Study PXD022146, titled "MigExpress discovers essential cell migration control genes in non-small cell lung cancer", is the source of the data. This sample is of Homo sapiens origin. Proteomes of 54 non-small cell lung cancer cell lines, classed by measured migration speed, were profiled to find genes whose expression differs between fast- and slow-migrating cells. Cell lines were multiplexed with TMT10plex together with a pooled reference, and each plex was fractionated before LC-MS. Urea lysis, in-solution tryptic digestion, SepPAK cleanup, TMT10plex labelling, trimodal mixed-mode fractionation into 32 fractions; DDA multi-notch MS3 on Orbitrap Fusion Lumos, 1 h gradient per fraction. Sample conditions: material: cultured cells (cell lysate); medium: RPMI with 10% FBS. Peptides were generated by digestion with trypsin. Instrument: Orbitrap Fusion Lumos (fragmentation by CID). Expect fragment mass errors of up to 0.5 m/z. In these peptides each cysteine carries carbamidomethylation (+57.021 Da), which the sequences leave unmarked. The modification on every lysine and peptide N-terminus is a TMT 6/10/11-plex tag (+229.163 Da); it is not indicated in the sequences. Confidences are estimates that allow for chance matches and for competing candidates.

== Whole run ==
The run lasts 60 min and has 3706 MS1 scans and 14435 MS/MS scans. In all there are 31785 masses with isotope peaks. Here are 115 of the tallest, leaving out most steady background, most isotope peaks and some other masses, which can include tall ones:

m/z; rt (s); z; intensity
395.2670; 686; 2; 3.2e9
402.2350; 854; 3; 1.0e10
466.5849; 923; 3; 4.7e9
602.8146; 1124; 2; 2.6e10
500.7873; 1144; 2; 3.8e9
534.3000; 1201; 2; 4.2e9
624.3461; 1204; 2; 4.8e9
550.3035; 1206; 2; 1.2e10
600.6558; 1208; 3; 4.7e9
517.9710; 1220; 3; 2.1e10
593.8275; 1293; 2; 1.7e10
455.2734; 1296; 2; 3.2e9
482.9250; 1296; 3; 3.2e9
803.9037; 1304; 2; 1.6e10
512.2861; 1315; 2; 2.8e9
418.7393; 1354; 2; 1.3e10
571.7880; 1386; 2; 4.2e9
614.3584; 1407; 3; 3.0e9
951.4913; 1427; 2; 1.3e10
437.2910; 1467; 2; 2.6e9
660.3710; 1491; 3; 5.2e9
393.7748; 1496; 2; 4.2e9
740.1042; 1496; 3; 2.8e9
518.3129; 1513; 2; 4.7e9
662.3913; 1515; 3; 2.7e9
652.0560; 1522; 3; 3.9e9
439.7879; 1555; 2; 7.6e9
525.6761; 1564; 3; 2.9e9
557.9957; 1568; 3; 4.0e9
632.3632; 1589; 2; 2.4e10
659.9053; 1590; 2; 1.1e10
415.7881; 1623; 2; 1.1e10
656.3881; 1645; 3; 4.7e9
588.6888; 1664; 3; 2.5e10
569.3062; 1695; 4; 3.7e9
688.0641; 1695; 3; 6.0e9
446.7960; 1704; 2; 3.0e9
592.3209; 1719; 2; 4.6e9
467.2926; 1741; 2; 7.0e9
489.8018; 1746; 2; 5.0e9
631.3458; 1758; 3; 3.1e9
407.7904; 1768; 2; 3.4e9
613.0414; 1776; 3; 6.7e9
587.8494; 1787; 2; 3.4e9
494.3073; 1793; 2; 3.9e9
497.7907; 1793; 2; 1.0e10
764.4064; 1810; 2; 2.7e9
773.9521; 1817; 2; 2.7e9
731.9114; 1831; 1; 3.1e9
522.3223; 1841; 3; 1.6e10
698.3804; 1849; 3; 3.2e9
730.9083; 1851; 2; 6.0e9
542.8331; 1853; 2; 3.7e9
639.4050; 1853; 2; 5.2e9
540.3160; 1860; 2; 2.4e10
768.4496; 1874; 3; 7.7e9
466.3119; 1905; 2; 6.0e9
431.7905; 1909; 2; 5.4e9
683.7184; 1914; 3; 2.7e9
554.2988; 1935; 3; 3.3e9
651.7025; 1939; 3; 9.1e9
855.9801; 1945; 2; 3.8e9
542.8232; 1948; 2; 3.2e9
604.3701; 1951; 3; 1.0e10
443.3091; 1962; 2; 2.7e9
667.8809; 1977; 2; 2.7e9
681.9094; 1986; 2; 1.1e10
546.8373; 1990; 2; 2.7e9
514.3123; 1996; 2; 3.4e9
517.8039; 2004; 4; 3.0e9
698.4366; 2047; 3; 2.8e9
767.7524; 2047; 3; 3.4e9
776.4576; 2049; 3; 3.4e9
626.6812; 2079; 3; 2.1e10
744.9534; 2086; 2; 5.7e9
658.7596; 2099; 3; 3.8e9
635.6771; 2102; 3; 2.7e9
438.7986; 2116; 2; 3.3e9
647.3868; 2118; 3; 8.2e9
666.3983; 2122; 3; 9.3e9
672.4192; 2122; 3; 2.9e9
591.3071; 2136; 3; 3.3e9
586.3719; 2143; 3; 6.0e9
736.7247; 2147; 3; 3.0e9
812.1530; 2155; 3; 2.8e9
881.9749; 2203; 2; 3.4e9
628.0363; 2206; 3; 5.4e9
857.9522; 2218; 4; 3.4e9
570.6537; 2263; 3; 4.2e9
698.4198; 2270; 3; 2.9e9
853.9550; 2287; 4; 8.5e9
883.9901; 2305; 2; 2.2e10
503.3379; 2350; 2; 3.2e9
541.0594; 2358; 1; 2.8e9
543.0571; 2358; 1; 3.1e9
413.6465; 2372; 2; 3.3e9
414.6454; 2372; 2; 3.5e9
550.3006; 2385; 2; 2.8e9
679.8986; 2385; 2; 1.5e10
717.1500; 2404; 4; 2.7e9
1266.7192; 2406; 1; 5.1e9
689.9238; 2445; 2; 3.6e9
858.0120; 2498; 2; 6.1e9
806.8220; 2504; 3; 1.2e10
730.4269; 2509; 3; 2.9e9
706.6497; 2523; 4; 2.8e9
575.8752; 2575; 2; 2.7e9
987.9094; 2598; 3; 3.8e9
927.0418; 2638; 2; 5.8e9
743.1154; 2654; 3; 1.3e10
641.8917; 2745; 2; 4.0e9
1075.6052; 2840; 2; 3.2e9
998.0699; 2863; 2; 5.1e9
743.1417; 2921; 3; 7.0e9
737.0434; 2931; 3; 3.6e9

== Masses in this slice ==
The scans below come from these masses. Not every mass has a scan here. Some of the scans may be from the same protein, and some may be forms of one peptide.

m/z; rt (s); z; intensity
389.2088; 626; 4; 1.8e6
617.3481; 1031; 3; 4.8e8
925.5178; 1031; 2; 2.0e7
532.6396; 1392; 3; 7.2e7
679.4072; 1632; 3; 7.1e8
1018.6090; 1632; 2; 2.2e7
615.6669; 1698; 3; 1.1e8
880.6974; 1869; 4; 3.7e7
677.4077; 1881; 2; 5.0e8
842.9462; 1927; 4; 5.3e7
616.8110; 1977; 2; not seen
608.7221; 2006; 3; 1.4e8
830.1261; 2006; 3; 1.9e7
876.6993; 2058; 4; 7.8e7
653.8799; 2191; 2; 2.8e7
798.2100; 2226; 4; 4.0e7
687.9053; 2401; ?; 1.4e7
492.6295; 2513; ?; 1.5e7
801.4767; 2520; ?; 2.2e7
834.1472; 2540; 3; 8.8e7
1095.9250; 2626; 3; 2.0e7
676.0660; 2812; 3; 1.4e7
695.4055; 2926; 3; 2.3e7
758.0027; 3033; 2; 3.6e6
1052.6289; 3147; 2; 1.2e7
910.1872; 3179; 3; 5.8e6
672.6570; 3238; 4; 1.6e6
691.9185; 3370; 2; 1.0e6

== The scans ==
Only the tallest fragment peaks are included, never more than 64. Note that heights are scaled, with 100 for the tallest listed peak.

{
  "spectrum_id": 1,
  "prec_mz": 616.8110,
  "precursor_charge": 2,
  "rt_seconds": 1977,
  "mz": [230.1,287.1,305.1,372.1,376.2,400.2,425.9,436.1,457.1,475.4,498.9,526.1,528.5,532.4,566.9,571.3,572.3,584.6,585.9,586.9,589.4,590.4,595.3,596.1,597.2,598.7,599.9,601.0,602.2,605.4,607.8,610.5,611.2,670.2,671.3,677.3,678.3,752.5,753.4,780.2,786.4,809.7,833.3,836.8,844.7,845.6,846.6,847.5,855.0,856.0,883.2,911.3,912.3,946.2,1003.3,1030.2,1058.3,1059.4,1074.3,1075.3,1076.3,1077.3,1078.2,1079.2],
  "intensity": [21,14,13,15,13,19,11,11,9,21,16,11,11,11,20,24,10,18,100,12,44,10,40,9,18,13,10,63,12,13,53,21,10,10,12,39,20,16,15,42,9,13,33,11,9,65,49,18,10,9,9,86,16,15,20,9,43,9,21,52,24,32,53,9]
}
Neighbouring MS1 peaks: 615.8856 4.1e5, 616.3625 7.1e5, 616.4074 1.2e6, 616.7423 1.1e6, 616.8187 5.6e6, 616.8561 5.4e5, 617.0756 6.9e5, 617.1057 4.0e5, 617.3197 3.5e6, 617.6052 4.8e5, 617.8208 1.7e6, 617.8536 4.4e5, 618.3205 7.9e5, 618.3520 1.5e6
What each peak is: y6 (833.3) | y7 (946.2) | b1 (287.1) | b2 (400.2) | b3 (457.1) | b5 (780.2) | b6 (911.3) | b7 (1058.3) | a2 (372.1) | prec-H2O²⁺ (607.8) | b6 isotope (912.3) | b7 isotope (1059.4)
Putative peptide: GIGCYMFR (near certain)
From: Histone-lysine N-methyltransferase 2A (KMT2A, Q03164) (or a close relative)

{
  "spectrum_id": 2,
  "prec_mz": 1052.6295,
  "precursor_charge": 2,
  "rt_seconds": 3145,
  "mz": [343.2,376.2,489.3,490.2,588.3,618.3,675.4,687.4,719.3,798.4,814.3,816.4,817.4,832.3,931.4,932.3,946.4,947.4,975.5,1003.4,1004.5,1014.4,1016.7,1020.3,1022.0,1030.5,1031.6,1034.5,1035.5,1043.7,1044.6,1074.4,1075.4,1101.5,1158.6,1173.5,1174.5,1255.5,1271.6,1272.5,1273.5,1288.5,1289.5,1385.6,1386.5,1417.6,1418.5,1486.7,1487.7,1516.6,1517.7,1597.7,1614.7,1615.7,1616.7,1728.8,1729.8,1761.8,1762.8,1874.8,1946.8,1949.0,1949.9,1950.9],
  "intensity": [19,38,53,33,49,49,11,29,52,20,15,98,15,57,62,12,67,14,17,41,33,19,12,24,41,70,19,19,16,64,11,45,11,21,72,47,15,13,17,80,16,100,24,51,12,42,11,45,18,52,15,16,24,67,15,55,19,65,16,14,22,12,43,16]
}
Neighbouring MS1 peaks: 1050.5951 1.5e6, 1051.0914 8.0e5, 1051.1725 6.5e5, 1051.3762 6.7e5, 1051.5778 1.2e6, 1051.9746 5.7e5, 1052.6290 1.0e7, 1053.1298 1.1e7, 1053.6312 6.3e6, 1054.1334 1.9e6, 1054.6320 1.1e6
What each peak is: y1 (376.2) | y2 (489.3) | y3 (588.3) | y4 (687.4) | y5 (816.4) | y6 (931.4) | y7 (1030.5) | y8 (1101.5) | y9 (1158.6) | y10 (1272.5) | y11 (1385.6) | y12 (1486.7) | y13 (1614.7) | y14 (1761.8) | b1 (343.2) | b3 (618.3) | b4 (719.3) | b5 (832.3) | b6 (946.4) | b7 (1003.4) | b8 (1074.4) | b9 (1173.5) | b10 (1288.5) | b11 (1417.6) | b12 (1516.6) | b13 (1615.7) | b14 (1728.8) | y5-H2O (798.4) | y10-NH3 (1255.5) | b5-H2O (814.3) | b10-NH3 (1271.6) | b13-H2O or y13-NH3 (1597.7) | prec-H2O²⁺ (1043.7) | y5 isotope (817.4) | y6 isotope (932.3) | b6 isotope (947.4) | b7 isotope (1004.5) | y7 isotope (1031.6) | b8 isotope (1075.4) | b9 isotope (1174.5) | y10 isotope (1273.5) | b10 isotope (1289.5) | y11 isotope (1386.5) | b11 isotope (1418.5) | y12 isotope (1487.7) | b12 isotope (1517.7) | b13 isotope (1616.7) | b14 isotope (1729.8) | y14 isotope (1762.8)
Putative peptide: IFQTLNGAVDEVVLK (near certain)
From: Procollagen-lysine,2-oxoglutarate 5-dioxygenase 2 (PLOD2, O00469)

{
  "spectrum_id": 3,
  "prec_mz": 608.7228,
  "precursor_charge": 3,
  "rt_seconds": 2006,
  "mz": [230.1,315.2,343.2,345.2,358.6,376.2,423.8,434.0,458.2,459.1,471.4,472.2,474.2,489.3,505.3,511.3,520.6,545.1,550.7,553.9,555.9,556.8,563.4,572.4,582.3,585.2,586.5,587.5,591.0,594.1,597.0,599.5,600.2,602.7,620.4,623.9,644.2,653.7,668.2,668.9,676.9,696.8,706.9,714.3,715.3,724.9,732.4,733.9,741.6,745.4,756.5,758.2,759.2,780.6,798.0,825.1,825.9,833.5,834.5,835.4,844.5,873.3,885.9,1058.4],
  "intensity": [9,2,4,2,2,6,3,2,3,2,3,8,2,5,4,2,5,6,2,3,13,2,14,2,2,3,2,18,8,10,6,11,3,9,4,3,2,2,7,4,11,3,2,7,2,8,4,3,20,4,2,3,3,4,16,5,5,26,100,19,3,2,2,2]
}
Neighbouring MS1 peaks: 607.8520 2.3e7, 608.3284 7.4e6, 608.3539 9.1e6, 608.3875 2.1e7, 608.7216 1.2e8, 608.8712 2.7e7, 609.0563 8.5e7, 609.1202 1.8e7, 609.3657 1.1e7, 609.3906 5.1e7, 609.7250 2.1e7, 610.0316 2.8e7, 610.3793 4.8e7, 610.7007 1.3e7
What each peak is: y1 (376.2) | y2 (489.3) | y4²⁺ (505.3) | y5²⁺ (555.9) | y6²⁺ (620.4) | y7²⁺ (676.9) | y8²⁺ (741.6) | b1 (343.2) | b2 (472.2) | b3 (585.2) | b4 (714.3) | b8²⁺ (724.9) | prec-H2O³⁺ (602.7) | b4 isotope (715.3)
Putative peptide: IELETYKLK (near certain)
From: Coiled-coil domain-containing protein 6 (CCDC6, Q16204)

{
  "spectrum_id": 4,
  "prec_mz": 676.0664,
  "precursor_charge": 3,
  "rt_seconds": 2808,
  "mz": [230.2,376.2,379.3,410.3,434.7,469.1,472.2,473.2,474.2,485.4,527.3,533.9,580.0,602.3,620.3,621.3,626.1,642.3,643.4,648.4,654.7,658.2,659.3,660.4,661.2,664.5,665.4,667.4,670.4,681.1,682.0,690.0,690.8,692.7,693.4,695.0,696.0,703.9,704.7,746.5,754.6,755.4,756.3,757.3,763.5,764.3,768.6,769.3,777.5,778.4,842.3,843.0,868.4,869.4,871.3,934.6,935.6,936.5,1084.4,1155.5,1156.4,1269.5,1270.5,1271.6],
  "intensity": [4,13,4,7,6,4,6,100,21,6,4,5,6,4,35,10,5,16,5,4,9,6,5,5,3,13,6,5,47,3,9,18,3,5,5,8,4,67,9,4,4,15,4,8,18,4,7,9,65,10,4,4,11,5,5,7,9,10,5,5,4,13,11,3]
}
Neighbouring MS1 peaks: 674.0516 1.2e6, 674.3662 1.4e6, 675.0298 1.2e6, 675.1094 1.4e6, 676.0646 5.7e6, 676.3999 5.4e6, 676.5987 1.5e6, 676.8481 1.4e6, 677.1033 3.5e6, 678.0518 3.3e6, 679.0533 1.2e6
What each peak is: y1 (376.2) | y2 (473.2) | y3 (620.3) | y4 (757.3) | y4²⁺ (379.3) | y5 (871.3) | y10²⁺ (692.7) | y13²⁺ (842.3) | b3 (527.3) | b4 (642.3) | b5 (755.4) | b6 (868.4) | b8 (1084.4) | b9 (1155.5) | b10 (1269.5) | b11²⁺ (703.9) | b12²⁺ (777.5) | y3-H2O (602.3) | prec-H2O³⁺ (670.4) | y2 isotope (474.2) | y3 isotope (621.3) | b4 isotope (643.4) | b5 isotope (756.3) | b6 isotope (869.4) | b9 isotope (1156.4) | b10 isotope (1270.5)
Putative peptide: IALDLISEANHFPK (near certain)
From: Protein arginine N-methyltransferase 9 (PRMT9, Q6P2P2)

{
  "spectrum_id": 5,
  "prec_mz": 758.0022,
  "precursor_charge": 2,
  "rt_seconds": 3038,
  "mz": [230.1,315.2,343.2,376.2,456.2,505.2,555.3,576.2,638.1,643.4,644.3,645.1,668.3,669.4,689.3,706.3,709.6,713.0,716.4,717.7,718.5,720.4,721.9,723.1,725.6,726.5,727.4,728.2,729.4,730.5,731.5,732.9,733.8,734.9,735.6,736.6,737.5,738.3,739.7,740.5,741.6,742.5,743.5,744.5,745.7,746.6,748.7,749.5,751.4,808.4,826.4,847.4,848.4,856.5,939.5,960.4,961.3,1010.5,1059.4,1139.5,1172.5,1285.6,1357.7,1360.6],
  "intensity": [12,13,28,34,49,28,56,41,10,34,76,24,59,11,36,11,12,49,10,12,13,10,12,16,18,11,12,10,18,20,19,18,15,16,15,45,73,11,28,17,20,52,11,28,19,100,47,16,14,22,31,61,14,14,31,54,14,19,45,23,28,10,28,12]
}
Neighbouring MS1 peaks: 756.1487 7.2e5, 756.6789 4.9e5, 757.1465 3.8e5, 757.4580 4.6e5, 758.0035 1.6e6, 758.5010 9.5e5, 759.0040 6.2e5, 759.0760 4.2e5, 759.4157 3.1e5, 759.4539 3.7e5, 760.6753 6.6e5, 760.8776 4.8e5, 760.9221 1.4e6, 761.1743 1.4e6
What each peak is: y1 (376.2) | y2 (505.2) | y3 (576.2) | y4 (689.3) | y6 (847.4) | y7 (960.4) | y8 (1059.4) | y9 (1172.5) | b1 (343.2) | b2 (456.2) | b3 (555.3) | b4 (668.3) | b6 (826.4) | b7 (939.5) | b8 (1010.5) | b9 (1139.5) | b5-H2O (737.5) | b6-H2O (808.4) | a1 (315.2) | a5 (727.4) | prec-H2O²⁺ (748.7) | b4 isotope (669.4) | y6 isotope (848.4) | y7 isotope (961.3)
Putative peptide: LLVLSALAEK (near certain)
From: tRNA (guanosine(18)-2'-O)-methyltransferase TARBP1 (TARBP1, Q13395)

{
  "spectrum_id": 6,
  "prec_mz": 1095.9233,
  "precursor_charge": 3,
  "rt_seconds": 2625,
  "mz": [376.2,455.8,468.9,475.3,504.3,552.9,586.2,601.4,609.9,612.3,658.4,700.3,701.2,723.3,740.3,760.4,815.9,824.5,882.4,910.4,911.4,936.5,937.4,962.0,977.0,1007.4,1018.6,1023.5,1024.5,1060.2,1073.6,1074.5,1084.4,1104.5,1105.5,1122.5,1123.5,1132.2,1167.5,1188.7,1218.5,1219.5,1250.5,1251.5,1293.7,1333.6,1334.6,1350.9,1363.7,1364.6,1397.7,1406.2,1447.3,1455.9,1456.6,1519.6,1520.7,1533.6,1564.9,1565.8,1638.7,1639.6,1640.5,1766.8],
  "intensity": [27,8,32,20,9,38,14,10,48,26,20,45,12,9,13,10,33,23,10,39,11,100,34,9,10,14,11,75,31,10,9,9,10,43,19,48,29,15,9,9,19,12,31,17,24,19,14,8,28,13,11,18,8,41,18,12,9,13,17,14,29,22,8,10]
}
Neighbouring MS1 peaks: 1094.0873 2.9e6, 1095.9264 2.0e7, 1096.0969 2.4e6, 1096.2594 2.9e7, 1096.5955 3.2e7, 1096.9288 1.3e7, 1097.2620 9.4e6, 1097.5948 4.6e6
What each peak is: y1 (376.2) | y2 (475.3) | y3 (612.3) | y4 (740.3) | y6 (936.5) | y6²⁺ (468.9) | y7 (1007.4) | y7²⁺ (504.3) | y8 (1104.5) | y8²⁺ (552.9) | y9 (1218.5) | y9²⁺ (609.9) | y10 (1333.6) | y11 (1519.6) | y11²⁺ (760.4) | y12²⁺ (824.5) | y14²⁺ (962.0) | y15²⁺ (1018.6) | y17²⁺ (1132.2) | y18²⁺ (1188.7) | y20²⁺ (1293.7) | y21²⁺ (1350.9) | b3 (586.2) | b4 (700.3) | b6 (910.4) | b6²⁺ (455.8) | b7 (1023.5) | b8 (1122.5) | b9 (1250.5) | b10 (1363.7) | b12 (1638.7) | b13 (1766.8) | b14²⁺ (977.0) | b22²⁺ (1406.2) | b23²⁺ (1455.9) | y4-NH3 (723.3) | y16-H2O²⁺ (1073.6) | a6 or y13²⁺ (882.4) | b4 isotope (701.2) | b6 isotope (911.4) | y6 isotope (937.4) | b7 isotope (1024.5) | b8 isotope (1123.5) | y9 isotope (1219.5) | b9 isotope (1251.5) | y10 isotope (1334.6) | b10 isotope (1364.6) | y11 isotope (1520.7) | b12 isotope (1639.6)
Putative peptide: DLQNPIIVQLCDQWDNPAPVQHVK (near certain)
From: Structural maintenance of chromosomes flexible hinge domain-containing protein 1 (SMCHD1, A6NHR9)

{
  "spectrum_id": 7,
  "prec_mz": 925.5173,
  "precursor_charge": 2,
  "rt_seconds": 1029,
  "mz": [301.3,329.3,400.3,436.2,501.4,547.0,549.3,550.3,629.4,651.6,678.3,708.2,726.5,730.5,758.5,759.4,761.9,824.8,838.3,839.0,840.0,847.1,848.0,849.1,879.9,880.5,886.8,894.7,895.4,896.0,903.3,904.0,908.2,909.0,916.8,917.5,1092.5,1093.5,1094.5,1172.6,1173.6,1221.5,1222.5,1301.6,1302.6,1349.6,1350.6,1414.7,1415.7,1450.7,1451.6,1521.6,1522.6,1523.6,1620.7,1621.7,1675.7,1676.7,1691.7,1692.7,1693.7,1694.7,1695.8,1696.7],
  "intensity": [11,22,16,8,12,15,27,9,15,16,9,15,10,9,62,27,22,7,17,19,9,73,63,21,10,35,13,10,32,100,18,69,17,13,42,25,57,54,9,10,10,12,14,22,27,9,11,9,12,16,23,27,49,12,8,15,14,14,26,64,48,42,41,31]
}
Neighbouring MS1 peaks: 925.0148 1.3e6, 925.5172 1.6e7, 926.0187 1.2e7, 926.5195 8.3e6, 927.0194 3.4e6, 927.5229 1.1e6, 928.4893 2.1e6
What each peak is: y3 (436.2) | y4 (549.3) | y5 (678.3) | y7 (1092.5) | y7²⁺ (547.0) | y8 (1221.5) | y9 (1349.6) | y10 (1450.7) | y11 (1521.6) | b1 (329.3) | b2 (400.3) | b3 (501.4) | b4 (629.4) | b5 (758.5) | b7 (1172.6) | b8 (1301.6) | b9 (1414.7) | b11 (1675.7) | a1 (301.3) | a5 (730.5) | prec-H2O²⁺ (916.8) | y4 isotope (550.3) | b5 isotope (759.4) | b11 isotope (1676.7)
Putative peptide: VATQEGKEITCR (near certain)
From: Gamma-glutamylcyclotransferase (GGCT, O75223)

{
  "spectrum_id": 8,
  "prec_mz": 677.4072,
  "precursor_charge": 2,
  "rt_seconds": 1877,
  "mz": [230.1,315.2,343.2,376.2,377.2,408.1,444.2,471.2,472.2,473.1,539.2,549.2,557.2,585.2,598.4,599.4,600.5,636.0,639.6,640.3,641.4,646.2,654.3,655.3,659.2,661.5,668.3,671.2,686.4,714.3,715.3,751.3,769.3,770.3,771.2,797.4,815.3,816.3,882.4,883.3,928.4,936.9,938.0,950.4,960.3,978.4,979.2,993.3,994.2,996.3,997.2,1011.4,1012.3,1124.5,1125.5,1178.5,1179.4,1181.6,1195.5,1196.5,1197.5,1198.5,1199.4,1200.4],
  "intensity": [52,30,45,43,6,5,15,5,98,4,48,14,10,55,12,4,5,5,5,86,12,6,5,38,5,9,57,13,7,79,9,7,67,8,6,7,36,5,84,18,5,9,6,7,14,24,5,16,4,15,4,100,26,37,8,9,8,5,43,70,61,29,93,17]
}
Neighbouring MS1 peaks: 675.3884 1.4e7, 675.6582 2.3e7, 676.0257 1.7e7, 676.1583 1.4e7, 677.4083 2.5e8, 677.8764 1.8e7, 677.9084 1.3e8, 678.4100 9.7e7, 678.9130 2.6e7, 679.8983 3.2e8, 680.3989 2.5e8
Relative to scan 3, this peptide measures about 470.35 Da lighter. Recurring here: that scan's b1, b2, b3, b4 and y1.
What each peak is: y1 (376.2) | y2 (539.2) | y3 (640.3) | y4 (769.3) | y5 (882.4) | y6 (1011.4) | b1 (343.2) | b2 (472.2) | b3 (585.2) | b4 (714.3) | b5 (815.3) | b6 (978.4) | y4-H2O (751.3) | y6-H2O (993.3) | b5-H2O (797.4) | b6-H2O (960.3) | a1 (315.2) | a2 (444.2) | a3 (557.2) | a4 (686.4) | a6 (950.4) | prec-H2O²⁺ (668.3) | y1 isotope (377.2) | b2 isotope (473.1) | y3 isotope (641.4) | b4 isotope (715.3) | y4 isotope (770.3) | b5 isotope (816.3) | y5 isotope (883.3) | b6 isotope (979.2) | y6-H2O isotope (994.2) | y6 isotope (1012.3)
Putative peptide: IELETYK (near certain)
From: Coiled-coil domain-containing protein 6 (CCDC6, Q16204)

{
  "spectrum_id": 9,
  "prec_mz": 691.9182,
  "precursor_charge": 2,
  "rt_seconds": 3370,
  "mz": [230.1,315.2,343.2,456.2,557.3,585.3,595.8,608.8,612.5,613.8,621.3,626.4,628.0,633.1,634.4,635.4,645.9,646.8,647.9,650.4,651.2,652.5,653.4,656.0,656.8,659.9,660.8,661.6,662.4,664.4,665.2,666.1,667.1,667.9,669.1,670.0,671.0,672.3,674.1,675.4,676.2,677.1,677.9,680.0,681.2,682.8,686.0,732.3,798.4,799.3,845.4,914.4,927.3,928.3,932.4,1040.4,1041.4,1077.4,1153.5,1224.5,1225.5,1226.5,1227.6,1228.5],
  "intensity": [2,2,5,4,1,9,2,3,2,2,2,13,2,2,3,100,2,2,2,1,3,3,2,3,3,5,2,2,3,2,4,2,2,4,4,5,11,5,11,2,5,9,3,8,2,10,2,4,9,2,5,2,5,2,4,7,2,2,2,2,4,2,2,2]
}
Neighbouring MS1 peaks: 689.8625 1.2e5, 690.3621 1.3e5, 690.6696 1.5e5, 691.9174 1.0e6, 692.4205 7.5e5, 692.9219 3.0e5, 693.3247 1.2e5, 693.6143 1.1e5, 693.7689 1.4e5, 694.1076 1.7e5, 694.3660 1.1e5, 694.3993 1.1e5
What each peak is: y5 (651.2) | y6 (798.4) | y7 (927.3) | y8 (1040.4) | b1 (343.2) | b2 (456.2) | b3 (585.3) | b4 (732.3) | b5 (845.4) | b6 (932.4) | b8²⁺ (626.4) | b6-H2O (914.4) | a1 (315.2) | a3 (557.3) | prec-H2O²⁺ (682.8) | y6 isotope (799.3) | y7 isotope (928.3) | y8 isotope (1041.4)
Putative peptide: LLEFLSYRI (near certain)
From: WD repeat and SOCS box-containing protein 1 (WSB1, Q9Y6I7)

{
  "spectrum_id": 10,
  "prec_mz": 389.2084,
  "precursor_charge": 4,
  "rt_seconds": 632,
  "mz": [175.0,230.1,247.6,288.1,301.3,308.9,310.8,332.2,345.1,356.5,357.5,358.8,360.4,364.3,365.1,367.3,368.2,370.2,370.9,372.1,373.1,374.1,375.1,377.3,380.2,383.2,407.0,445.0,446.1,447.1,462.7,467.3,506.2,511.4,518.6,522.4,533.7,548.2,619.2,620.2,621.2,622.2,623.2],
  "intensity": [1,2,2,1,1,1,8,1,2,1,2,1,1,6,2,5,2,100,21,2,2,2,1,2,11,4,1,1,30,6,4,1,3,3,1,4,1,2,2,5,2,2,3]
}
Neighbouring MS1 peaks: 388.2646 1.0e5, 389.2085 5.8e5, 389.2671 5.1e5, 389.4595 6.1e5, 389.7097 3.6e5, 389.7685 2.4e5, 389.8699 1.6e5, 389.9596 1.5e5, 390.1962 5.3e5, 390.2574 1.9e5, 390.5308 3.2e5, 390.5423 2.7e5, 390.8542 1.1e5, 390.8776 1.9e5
What each peak is: none made
Putative peptide: unassigned

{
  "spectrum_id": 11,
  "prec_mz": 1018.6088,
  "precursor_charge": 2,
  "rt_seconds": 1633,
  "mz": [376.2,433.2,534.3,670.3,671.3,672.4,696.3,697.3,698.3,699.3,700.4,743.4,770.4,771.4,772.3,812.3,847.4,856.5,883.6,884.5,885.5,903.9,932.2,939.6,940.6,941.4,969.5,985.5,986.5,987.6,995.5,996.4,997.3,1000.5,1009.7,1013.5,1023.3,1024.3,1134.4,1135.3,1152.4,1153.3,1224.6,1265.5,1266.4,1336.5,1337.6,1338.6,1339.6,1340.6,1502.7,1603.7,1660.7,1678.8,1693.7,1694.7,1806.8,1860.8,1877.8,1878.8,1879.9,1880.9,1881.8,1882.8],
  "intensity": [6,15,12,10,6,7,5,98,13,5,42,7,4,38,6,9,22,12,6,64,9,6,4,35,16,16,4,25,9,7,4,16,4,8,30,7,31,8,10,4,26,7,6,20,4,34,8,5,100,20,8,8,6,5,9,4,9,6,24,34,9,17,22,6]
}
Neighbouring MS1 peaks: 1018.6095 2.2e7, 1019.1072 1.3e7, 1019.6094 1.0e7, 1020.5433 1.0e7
What each peak is: y1 (376.2) | y2 (433.2) | y3 (534.3) | y4 (697.3) | y5 (812.3) | y7 (1023.3) | y8 (1152.4) | y9 (1265.5) | y10 (1336.5) | y11 (1693.7) | y11²⁺ (847.4) | b2 (700.4) | b3 (771.4) | b4 (884.5) | b5 (1013.5) | b7 (1224.6) | b8 (1339.6) | b8²⁺ (670.3) | b9 (1502.7) | b10 (1603.7) | b11 (1660.7) | y8-H2O (1134.4) | b5-H2O (995.5) | b5-NH3 (996.4) | a2 (672.4) | a3 (743.4) | a4 (856.5) | a5 (985.5) | prec-H2O²⁺ (1009.7) | y4 isotope (698.3) | b3 isotope (772.3) | b4 isotope (885.5) | b5-NH3 isotope (997.3) | y7 isotope (1024.3) | y8-H2O isotope (1135.3) | y8 isotope (1153.3) | y9 isotope (1266.4) | y10 isotope (1337.6) | b8 isotope (1340.6) | y11 isotope (1694.7)
Putative peptide: LKAIEPNDYTGK (near certain)
From: Gamma-glutamylcyclotransferase (GGCT, O75223)

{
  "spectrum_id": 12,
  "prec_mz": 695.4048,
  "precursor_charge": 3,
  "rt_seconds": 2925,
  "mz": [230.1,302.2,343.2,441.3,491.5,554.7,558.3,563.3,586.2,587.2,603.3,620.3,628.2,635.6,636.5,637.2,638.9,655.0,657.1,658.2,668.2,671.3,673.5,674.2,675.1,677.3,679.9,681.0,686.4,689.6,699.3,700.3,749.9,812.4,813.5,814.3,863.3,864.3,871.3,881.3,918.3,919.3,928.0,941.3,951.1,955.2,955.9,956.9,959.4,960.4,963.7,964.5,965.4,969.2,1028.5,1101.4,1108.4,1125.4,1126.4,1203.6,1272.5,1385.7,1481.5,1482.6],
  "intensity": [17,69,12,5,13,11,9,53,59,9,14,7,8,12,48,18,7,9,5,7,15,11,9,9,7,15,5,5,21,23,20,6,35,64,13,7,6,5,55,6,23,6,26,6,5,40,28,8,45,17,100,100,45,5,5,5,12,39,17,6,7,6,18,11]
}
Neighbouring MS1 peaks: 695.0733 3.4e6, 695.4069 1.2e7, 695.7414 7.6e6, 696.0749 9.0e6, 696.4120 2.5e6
What each peak is: y3 (603.3) | y3²⁺ (302.2) | y5 (881.3) | y5²⁺ (441.3) | y6 (1028.5) | y7 (1125.4) | y7²⁺ (563.3) | y8 (1272.5) | y8²⁺ (636.5) | y9 (1385.7) | y10²⁺ (749.9) | y12²⁺ (871.3) | b1 (343.2) | b3 (586.2) | b4 (699.3) | b5 (812.4) | b6 (959.4) | b8 (1203.6) | b10 (1481.5) | b12²⁺ (955.2) | y5-H2O (863.3) | a3 (558.3) | a4 (671.3) | y7-NH3²⁺ or y7-H2O²⁺ (554.7) | y8-NH3²⁺ or y8-H2O²⁺ (628.2) | prec-H2O³⁺ (689.6) | b3 isotope (587.2) | b5 isotope (813.5) | b6 isotope (960.4) | y7 isotope (1126.4) | b10 isotope (1482.6)
Putative peptide: LNEILFPFYDAKR (near certain)
From: 1-phosphatidylinositol 4,5-bisphosphate phosphodiesterase beta-4 (PLCB4, Q15147)

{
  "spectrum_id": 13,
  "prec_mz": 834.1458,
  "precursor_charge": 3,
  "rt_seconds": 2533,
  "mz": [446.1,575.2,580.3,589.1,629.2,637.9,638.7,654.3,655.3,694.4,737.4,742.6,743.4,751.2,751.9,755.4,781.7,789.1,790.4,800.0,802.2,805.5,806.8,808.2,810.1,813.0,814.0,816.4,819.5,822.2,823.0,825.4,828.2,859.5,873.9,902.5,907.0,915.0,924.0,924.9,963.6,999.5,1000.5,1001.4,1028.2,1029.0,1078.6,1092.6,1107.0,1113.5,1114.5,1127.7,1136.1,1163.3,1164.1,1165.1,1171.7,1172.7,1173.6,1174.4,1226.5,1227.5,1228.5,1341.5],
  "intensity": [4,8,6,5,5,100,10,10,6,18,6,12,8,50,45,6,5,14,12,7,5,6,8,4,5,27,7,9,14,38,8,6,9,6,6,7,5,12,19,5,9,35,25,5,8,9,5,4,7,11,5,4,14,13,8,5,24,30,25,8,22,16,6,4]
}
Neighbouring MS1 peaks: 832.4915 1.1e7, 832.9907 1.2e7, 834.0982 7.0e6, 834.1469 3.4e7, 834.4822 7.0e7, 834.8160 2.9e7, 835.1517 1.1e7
What each peak is: y6 (654.3) | y7 (755.4) | y8 (902.5) | y9 (999.5) | y10 (1113.5) | y11 (1226.5) | y12 (1341.5) | y14²⁺ (907.0) | y16²⁺ (1028.2) | y17²⁺ (1092.6) | b2 (446.1) | b3 (575.2) | b5 (802.2) | b6²⁺ (580.3) | b7²⁺ (637.9) | b8²⁺ (694.4) | b9²⁺ (751.2) | b10²⁺ (800.0) | b12²⁺ (924.0) | b14²⁺ (1029.0) | b15²⁺ (1078.6) | b16²⁺ (1107.0) | y7-H2O (737.4) | b12-H2O²⁺ (915.0) | y15²⁺ or b13-H2O²⁺ (963.6) | prec-H2O³⁺ (828.2) | y6 isotope (655.3) | y9 isotope (1000.5) | y10 isotope (1114.5) | y11 isotope (1227.5)
Putative peptide: SEELNKDLNPFTPLVGIR (near certain)
From: Threonylcarbamoyl-AMP synthase (YRDC, Q86U90)

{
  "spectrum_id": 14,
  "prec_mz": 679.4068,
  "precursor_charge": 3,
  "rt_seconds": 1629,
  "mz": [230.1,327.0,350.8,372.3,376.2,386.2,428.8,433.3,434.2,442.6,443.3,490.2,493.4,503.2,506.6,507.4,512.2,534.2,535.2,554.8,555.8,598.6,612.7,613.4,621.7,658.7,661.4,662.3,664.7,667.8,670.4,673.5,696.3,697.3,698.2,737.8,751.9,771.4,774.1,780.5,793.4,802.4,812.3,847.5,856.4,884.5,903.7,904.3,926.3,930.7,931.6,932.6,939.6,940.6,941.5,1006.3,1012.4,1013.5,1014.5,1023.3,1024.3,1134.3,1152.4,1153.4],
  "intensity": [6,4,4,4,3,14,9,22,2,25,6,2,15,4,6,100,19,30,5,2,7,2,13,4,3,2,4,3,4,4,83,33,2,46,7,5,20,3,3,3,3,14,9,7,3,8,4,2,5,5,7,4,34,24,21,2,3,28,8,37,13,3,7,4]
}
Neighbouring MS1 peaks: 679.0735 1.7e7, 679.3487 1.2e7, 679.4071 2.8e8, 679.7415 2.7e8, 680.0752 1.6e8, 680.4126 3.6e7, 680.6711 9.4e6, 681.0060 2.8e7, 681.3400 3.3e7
The same neutral mass as scan 11, in a different charge state and at about the same time. Shared peaks include scan 11's y1, y2, y3, y4, y5, y7, y8 and y11²⁺.
What each peak is: y1 (376.2) | y2 (433.3) | y3 (534.2) | y4 (697.3) | y5 (812.3) | y6 (926.3) | y7 (1023.3) | y7²⁺ (512.2) | y8 (1152.4) | y11²⁺ (847.5) | b2²⁺ (350.8) | b3 (771.4) | b3²⁺ (386.2) | b4 (884.5) | b4²⁺ (442.6) | b5 (1013.5) | b5²⁺ (507.4) | b6²⁺ (555.8) | b7²⁺ (612.7) | b8²⁺ (670.4) | b9²⁺ (751.9) | b10²⁺ (802.4) | prec-H2O³⁺ (673.5) | y2 isotope (434.2) | y3 isotope (535.2) | y4 isotope (698.2) | b5 isotope (1014.5) | y7 isotope (1024.3) | y8 isotope (1153.4)
Putative peptide: LKAIEPNDYTGK (near certain)
From: Gamma-glutamylcyclotransferase (GGCT, O75223)

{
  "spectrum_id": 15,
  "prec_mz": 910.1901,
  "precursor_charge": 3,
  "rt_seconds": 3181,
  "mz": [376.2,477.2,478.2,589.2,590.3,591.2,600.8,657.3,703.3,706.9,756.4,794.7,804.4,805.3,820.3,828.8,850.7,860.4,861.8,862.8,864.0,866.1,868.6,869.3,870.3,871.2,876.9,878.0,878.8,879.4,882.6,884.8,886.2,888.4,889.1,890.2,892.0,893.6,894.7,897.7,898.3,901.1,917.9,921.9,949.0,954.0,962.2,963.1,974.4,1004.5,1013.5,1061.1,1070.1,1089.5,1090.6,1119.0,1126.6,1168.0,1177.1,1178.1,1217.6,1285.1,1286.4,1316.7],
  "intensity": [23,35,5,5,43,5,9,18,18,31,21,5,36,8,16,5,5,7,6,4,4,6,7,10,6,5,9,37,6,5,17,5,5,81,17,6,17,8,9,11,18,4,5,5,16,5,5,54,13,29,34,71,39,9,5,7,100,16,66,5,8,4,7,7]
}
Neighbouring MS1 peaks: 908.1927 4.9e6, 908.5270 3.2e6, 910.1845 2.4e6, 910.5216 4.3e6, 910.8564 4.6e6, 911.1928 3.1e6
What each peak is: y1 (376.2) | y2 (477.2) | y3 (590.3) | y4 (703.3) | y5 (804.4) | y7 (974.4) | y8 (1089.5) | y9 (1217.6) | y10 (1316.7) | b5 (869.3) | b8²⁺ (657.3) | b9²⁺ (706.9) | b10²⁺ (756.4) | b11²⁺ (820.3) | b12²⁺ (878.0) | b14²⁺ (963.1) | b15²⁺ (1013.5) | b16²⁺ (1070.1) | b17²⁺ (1126.6) | b18²⁺ (1177.1) | b14-H2O²⁺ (954.0) | b16-H2O²⁺ (1061.1) | b18-H2O²⁺ (1168.0) | b15-H2O²⁺ or y15²⁺ (1004.5) | y2 isotope (478.2) | y3 isotope (591.2) | y5 isotope (805.3) | b5 isotope (870.3) | y8 isotope (1090.6)
Putative peptide: QLNHFW[Oxidation]EIVVQDGITLITK (likely)
From: X-ray repair cross-complementing protein 5 (XRCC5, P13010), if the peptide is right

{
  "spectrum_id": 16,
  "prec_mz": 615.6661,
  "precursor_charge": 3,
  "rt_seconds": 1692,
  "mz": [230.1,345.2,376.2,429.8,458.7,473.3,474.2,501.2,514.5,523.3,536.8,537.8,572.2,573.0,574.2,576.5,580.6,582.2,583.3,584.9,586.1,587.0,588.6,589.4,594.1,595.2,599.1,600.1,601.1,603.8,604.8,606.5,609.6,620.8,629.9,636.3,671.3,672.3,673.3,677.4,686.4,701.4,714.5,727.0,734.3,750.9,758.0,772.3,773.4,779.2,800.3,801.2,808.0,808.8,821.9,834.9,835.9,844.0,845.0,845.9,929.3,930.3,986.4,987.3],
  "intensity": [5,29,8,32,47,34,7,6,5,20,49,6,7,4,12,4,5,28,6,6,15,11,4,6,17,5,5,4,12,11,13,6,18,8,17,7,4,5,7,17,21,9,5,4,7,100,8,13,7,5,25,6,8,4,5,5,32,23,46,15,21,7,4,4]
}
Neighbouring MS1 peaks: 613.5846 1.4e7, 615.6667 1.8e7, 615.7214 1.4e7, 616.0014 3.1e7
What each peak is: y3 (345.2) | y6 (574.2) | y8²⁺ (458.7) | y9²⁺ (523.3) | y13²⁺ (701.4) | y14²⁺ (758.0) | b3 (501.2) | b5 (671.3) | b7 (929.3) | b9²⁺ (636.3) | b12²⁺ (750.9) | b14²⁺ (835.9) | a3 (473.3) | a6 (772.3) | b6 or b13²⁺ (800.3) | prec-H2O³⁺ (609.6) | b7 isotope (930.3)
Putative peptide: TLGLGEEWRGGDVAR (near certain)
From: Multifunctional procollagen lysine hydroxylase and glycosyltransferase LH3 (PLOD3, O60568)

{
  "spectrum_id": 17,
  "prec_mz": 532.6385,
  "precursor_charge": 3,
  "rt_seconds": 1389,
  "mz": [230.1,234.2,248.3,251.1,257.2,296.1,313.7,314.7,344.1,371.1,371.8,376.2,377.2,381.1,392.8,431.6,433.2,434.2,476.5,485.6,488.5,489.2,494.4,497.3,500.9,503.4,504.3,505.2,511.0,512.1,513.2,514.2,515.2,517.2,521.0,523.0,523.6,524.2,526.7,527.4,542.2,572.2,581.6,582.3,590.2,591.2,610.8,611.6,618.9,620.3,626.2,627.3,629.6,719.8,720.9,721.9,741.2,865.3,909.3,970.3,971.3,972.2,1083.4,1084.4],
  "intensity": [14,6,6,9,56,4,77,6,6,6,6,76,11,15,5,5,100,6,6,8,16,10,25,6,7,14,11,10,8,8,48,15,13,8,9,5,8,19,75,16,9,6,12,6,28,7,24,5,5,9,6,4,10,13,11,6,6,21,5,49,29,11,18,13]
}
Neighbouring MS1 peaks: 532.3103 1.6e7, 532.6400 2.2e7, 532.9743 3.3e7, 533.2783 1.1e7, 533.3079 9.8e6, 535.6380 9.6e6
What each peak is: y1 (376.2) | y2 (513.2) | y2²⁺ (257.2) | y3 (626.2) | y3²⁺ (313.7) | y4 (741.2) | y4²⁺ (371.1) | y6 (909.3) | b3 (590.2) | b5²⁺ (392.8) | b7 (970.3) | b7²⁺ (485.6) | b8 (1083.4) | b8²⁺ (542.2) | b9²⁺ (610.8) | b3-H2O (572.2) | b2 or y7²⁺ (503.4) | prec-H2O³⁺ (526.7) | y1 isotope (377.2) | y2 isotope (514.2) | b3 isotope (591.2) | b7 isotope (971.3) | b8 isotope (1084.4)
Putative peptide: LCSPPADLHK (near certain)
From: Kelch repeat and BTB domain-containing protein 2 (KBTBD2, Q8IY47)

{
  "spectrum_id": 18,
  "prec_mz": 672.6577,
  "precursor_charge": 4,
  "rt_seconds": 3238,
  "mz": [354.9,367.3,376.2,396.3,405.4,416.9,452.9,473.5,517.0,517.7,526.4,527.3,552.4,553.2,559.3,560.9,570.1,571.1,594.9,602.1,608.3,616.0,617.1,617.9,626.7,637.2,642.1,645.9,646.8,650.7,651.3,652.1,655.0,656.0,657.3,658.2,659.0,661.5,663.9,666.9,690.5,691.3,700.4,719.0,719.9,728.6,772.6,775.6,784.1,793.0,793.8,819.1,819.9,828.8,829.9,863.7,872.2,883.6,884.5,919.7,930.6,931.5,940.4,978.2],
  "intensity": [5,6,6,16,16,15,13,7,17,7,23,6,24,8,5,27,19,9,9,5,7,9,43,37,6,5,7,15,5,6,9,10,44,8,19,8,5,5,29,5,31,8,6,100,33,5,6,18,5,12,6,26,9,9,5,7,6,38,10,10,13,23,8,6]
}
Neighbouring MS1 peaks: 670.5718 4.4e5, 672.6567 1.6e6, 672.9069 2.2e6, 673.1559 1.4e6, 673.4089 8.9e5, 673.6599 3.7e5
What each peak is: y1 (376.2) | y3²⁺ (416.9) | y5²⁺ (517.0) | y6²⁺ (552.4) | y7²⁺ (617.1) | y9²⁺ (719.0) | y10²⁺ (775.6) | y11²⁺ (819.1) | y12²⁺ (883.6) | y13²⁺ (940.4) | b5²⁺ (405.4) | b7²⁺ (526.4) | b8²⁺ (570.1) | b10²⁺ (655.0) | b11²⁺ (728.6) | b12²⁺ (793.0) | b13²⁺ (828.8) | b14²⁺ (872.2) | b16²⁺ (978.2) | b10-H2O²⁺ (645.9) | b15-H2O²⁺ (919.7) | y8²⁺ or b4-H2O (690.5)
Putative peptide: DIIHTIESLGFEASLVKK (near certain)
From: Copper-transporting ATPase 1 (ATP7A, Q04656)

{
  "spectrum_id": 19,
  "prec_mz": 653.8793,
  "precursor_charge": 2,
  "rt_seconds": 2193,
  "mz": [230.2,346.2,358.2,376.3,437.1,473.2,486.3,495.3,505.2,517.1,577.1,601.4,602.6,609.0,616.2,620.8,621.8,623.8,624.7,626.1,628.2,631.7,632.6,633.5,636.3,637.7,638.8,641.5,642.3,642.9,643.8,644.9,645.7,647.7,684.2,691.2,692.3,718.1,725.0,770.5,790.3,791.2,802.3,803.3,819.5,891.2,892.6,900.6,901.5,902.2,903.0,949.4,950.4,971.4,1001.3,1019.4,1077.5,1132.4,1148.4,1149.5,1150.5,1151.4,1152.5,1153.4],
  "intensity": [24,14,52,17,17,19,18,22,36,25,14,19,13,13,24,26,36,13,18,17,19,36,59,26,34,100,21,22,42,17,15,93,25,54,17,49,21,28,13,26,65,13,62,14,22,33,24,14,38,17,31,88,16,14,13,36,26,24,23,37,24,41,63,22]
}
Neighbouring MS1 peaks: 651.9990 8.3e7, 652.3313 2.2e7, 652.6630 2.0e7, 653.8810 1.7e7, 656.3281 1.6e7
What each peak is: y4 (517.1) | y5 (616.2) | y6 (802.3) | y7 (949.4) | b1 (358.2) | b2 (505.2) | b3 (691.2) | b4 (790.3) | b5 (891.2) | b6 (1019.4) | b7 (1132.4) | prec-H2O²⁺ (644.9) | b3 isotope (692.3) | b4 isotope (791.2) | y6 isotope (803.3) | y7 isotope (950.4)
Putative peptide: QFWVTQLR (near certain)
From: Oxysterol-binding protein-related protein 10 (OSBPL10, Q9BXB5)

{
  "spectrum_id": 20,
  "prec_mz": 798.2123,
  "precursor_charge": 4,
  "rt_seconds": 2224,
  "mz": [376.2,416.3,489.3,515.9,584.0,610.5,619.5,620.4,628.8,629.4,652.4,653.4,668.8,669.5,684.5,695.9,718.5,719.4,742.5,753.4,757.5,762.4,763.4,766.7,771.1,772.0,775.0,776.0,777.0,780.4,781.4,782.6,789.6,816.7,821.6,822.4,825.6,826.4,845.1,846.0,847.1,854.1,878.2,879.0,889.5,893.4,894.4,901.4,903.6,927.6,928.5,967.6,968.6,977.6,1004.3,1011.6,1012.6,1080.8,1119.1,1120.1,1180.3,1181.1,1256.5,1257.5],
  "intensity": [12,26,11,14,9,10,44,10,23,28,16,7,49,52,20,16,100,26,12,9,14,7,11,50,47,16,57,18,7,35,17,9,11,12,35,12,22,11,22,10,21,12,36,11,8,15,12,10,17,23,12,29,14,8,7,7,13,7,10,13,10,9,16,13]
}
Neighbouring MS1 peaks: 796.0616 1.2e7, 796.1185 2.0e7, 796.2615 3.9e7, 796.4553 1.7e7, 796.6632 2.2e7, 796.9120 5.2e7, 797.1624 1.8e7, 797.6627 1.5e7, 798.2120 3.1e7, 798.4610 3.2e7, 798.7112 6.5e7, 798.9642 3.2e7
What each peak is: y1 (376.2) | y2 (489.3) | y3 (652.4) | y4 (780.4) | y5 (893.4) | y6²⁺ (515.9) | y8 (1256.5) | y10²⁺ (742.5) | y11²⁺ (771.1) | y12²⁺ (821.6) | y13²⁺ (878.2) | y14²⁺ (927.6) | y19²⁺ (1180.3) | b3²⁺ (416.3) | b6²⁺ (584.0) | b7²⁺ (619.5) | b8²⁺ (668.8) | b9²⁺ (718.5) | b10²⁺ (775.0) | b12²⁺ (854.1) | b13²⁺ (903.6) | b14²⁺ (967.6) | b16²⁺ (1080.8) | b17³⁺ (766.7) | y4-NH3 (763.4) | b11-H2O²⁺ (816.7) | b12-H2O²⁺ (845.1) | b11²⁺ or y20³⁺ (825.6) | b4-NH3 or b20³⁺ (901.4) | y16²⁺ or y6-H2O (1012.6) | y3 isotope (653.4) | y4 isotope (781.4) | y8 isotope (1257.5)
Putative peptide: EKDSFTAVVITGVQPEHIQYLK (near certain)
From: Structural maintenance of chromosomes flexible hinge domain-containing protein 1 (SMCHD1, A6NHR9)

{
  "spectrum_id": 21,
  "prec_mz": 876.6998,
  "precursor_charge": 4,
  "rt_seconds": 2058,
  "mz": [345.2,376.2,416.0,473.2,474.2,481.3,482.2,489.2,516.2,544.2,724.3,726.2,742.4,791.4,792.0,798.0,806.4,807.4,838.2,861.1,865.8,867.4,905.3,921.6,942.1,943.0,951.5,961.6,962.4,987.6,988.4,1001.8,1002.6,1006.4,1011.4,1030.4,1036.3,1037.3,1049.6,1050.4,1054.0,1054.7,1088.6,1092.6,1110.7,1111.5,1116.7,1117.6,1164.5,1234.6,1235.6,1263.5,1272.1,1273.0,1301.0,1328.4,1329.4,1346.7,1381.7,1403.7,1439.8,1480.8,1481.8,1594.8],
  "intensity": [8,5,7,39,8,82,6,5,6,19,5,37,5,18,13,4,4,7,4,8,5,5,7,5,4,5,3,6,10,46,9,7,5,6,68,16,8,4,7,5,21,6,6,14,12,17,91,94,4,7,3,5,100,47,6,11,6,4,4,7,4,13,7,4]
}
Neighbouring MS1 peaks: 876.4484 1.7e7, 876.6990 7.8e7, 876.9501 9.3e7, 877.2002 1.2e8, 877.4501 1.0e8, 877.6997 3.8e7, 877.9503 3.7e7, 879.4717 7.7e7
What each peak is: y1 (376.2) | y4 (961.6) | y4²⁺ (481.3) | y10²⁺ (791.4) | y14²⁺ (1088.6) | y14³⁺ (726.2) | y16²⁺ (1234.6) | y18²⁺ (1381.7) | y20²⁺ (1480.8) | y20³⁺ (987.6) | y22³⁺ (1030.4) | b1 (345.2) | b4 (544.2) | b6 (742.4) | b7 (905.3) | b8 (1036.3) | b10 (1328.4) | b14²⁺ (962.4) | b20²⁺ (1272.1) | b6-H2O (724.3) | a4 (516.2) | y2 or b3 (473.2) | y21³⁺ or b22³⁺ (1011.4) | b16²⁺ or y23³⁺ (1054.0) | b8 isotope (1037.3) | b10 isotope (1329.4)
Putative peptide: DAGAPTYMYEFQYRPSFSSDMKPK (near certain)
From: Liver carboxylesterase 1 (CES1, P23141)

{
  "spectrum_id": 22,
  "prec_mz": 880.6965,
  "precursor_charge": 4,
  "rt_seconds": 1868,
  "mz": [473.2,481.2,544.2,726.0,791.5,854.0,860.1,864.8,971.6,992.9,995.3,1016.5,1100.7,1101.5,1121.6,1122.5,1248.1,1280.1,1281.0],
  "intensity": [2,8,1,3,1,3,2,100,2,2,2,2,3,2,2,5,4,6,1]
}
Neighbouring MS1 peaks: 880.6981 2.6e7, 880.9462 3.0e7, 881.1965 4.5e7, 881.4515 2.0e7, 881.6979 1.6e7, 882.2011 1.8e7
Relative to scan 21, the neutral mass is about 15.99 Da heavier. Recurring here: that scan's b4, y4²⁺ and y14³⁺. Moved by the same mass, divided by the ion's charge: scan 21's b20²⁺ to 1280.1, y20³⁺ to 992.9.
What each peak is: y4²⁺ (481.2) | y14³⁺ (726.0) | y20³⁺ (992.9) | b4 (544.2) | b20²⁺ (1280.1)
Putative peptide: DAGAPTYM[Oxidation]YEFQYRPSFSSDMKPK (very likely)
From: Liver carboxylesterase 1 (CES1, P23141)

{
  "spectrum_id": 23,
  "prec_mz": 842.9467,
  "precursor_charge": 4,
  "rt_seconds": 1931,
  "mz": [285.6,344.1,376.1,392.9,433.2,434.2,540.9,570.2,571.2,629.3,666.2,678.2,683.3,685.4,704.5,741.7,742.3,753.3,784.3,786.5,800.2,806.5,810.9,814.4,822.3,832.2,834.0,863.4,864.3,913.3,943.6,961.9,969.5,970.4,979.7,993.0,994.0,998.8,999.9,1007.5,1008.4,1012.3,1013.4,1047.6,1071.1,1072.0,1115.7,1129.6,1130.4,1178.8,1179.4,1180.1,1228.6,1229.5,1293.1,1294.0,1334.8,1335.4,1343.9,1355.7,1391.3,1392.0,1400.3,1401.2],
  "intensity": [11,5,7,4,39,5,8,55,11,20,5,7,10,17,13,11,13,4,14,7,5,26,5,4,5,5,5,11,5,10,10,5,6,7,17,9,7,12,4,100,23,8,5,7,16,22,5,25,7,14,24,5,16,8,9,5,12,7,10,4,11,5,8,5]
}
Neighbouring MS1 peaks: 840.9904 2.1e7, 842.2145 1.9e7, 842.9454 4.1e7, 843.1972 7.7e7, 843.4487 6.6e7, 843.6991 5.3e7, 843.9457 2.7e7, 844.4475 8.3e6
What each peak is: y1 (376.1) | y2 (433.2) | y3 (570.2) | y3²⁺ (285.6) | y4 (683.3) | y5 (784.3) | y6 (913.3) | y7 (1012.3) | y10 (1355.7) | y10²⁺ (678.2) | y11²⁺ (742.3) | y12²⁺ (822.3) | b6²⁺ (540.9) | b8²⁺ (685.4) | b9²⁺ (741.7) | b10²⁺ (806.5) | b11²⁺ (863.4) | b12²⁺ (943.6) | b13²⁺ (1007.5) | b15²⁺ (1129.6) | b16²⁺ (1179.4) | b17²⁺ (1228.6) | b18²⁺ (1293.1) | b19²⁺ (1343.9) | b20²⁺ (1400.3) | b21³⁺ (979.7) | b19-H2O²⁺ (1334.8) | b20-H2O²⁺ (1391.3) | y2 isotope (434.2) | y3 isotope (571.2) | y7 isotope (1013.4)
Putative peptide: YATTGKCELENCQPFVVETLHGK (near certain)
From: Amidophosphoribosyltransferase (PPAT, Q06203)

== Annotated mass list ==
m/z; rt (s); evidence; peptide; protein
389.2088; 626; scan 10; unlabelled; -
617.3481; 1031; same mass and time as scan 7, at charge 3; VATQEGKEITCR; GGCT
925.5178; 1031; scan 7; VATQEGKEITCR; GGCT
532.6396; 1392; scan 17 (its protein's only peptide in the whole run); LCSPPADLHK; KBTBD2 (rests on one peptide)
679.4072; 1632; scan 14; LKAIEPNDYTGK; GGCT
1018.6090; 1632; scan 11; LKAIEPNDYTGK; GGCT
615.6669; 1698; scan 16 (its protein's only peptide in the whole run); TLGLGEEWRGGDVAR; PLOD3 (rests on one peptide)
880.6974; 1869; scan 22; DAGAPTYM[Oxidation]YEFQYRPSFSSDMKPK; CES1
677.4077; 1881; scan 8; IELETYK; CCDC6
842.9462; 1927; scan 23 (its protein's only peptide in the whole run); YATTGKCELENCQPFVVETLHGK; PPAT (rests on one peptide)
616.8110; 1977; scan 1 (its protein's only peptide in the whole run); GIGCYMFR; KMT2A (or a close relative) (rests on one peptide)
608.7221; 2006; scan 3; IELETYKLK; CCDC6
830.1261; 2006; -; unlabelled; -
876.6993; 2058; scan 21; DAGAPTYMYEFQYRPSFSSDMKPK; CES1
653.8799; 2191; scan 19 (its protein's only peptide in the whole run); QFWVTQLR; OSBPL10 (rests on one peptide)
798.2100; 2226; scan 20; EKDSFTAVVITGVQPEHIQYLK; SMCHD1
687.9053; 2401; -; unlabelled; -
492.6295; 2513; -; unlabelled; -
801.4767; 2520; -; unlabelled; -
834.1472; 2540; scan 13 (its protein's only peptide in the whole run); SEELNKDLNPFTPLVGIR; YRDC (rests on one peptide)
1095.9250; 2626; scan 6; DLQNPIIVQLCDQWDNPAPVQHVK; SMCHD1
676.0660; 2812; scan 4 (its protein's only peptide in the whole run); IALDLISEANHFPK; PRMT9 (rests on one peptide)
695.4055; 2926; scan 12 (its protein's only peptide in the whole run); LNEILFPFYDAKR; PLCB4 (rests on one peptide)
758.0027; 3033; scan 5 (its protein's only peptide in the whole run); LLVLSALAEK; TARBP1 (rests on one peptide)
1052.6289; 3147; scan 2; IFQTLNGAVDEVVLK; PLOD2
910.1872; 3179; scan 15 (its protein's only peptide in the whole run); QLNHFW[Oxidation]EIVVQDGITLITK (uncertain); XRCC5, if the peptide is right (rests on one peptide)
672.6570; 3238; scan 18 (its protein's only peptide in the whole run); DIIHTIESLGFEASLVKK; ATP7A (rests on one peptide)
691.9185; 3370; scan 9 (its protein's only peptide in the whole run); LLEFLSYRI; WSB1 (rests on one peptide)

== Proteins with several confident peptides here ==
- Scans 3 and 8: 2 peptides of Coiled-coil domain-containing protein 6 (CCDC6, Q16204). These scans cover residues 75-83 of its 474 residues.
- Scans 6 and 20: 2 peptides of Structural maintenance of chromosomes flexible hinge domain-containing protein 1 (SMCHD1, A6NHR9). These scans cover residues 315-336 and 1276-1299 of its 2005 residues.
- Scans 7, 11 and 14: 2 peptides of Gamma-glutamylcyclotransferase (GGCT, O75223). These scans cover residues 112-123 and 160-171 of its 188 residues.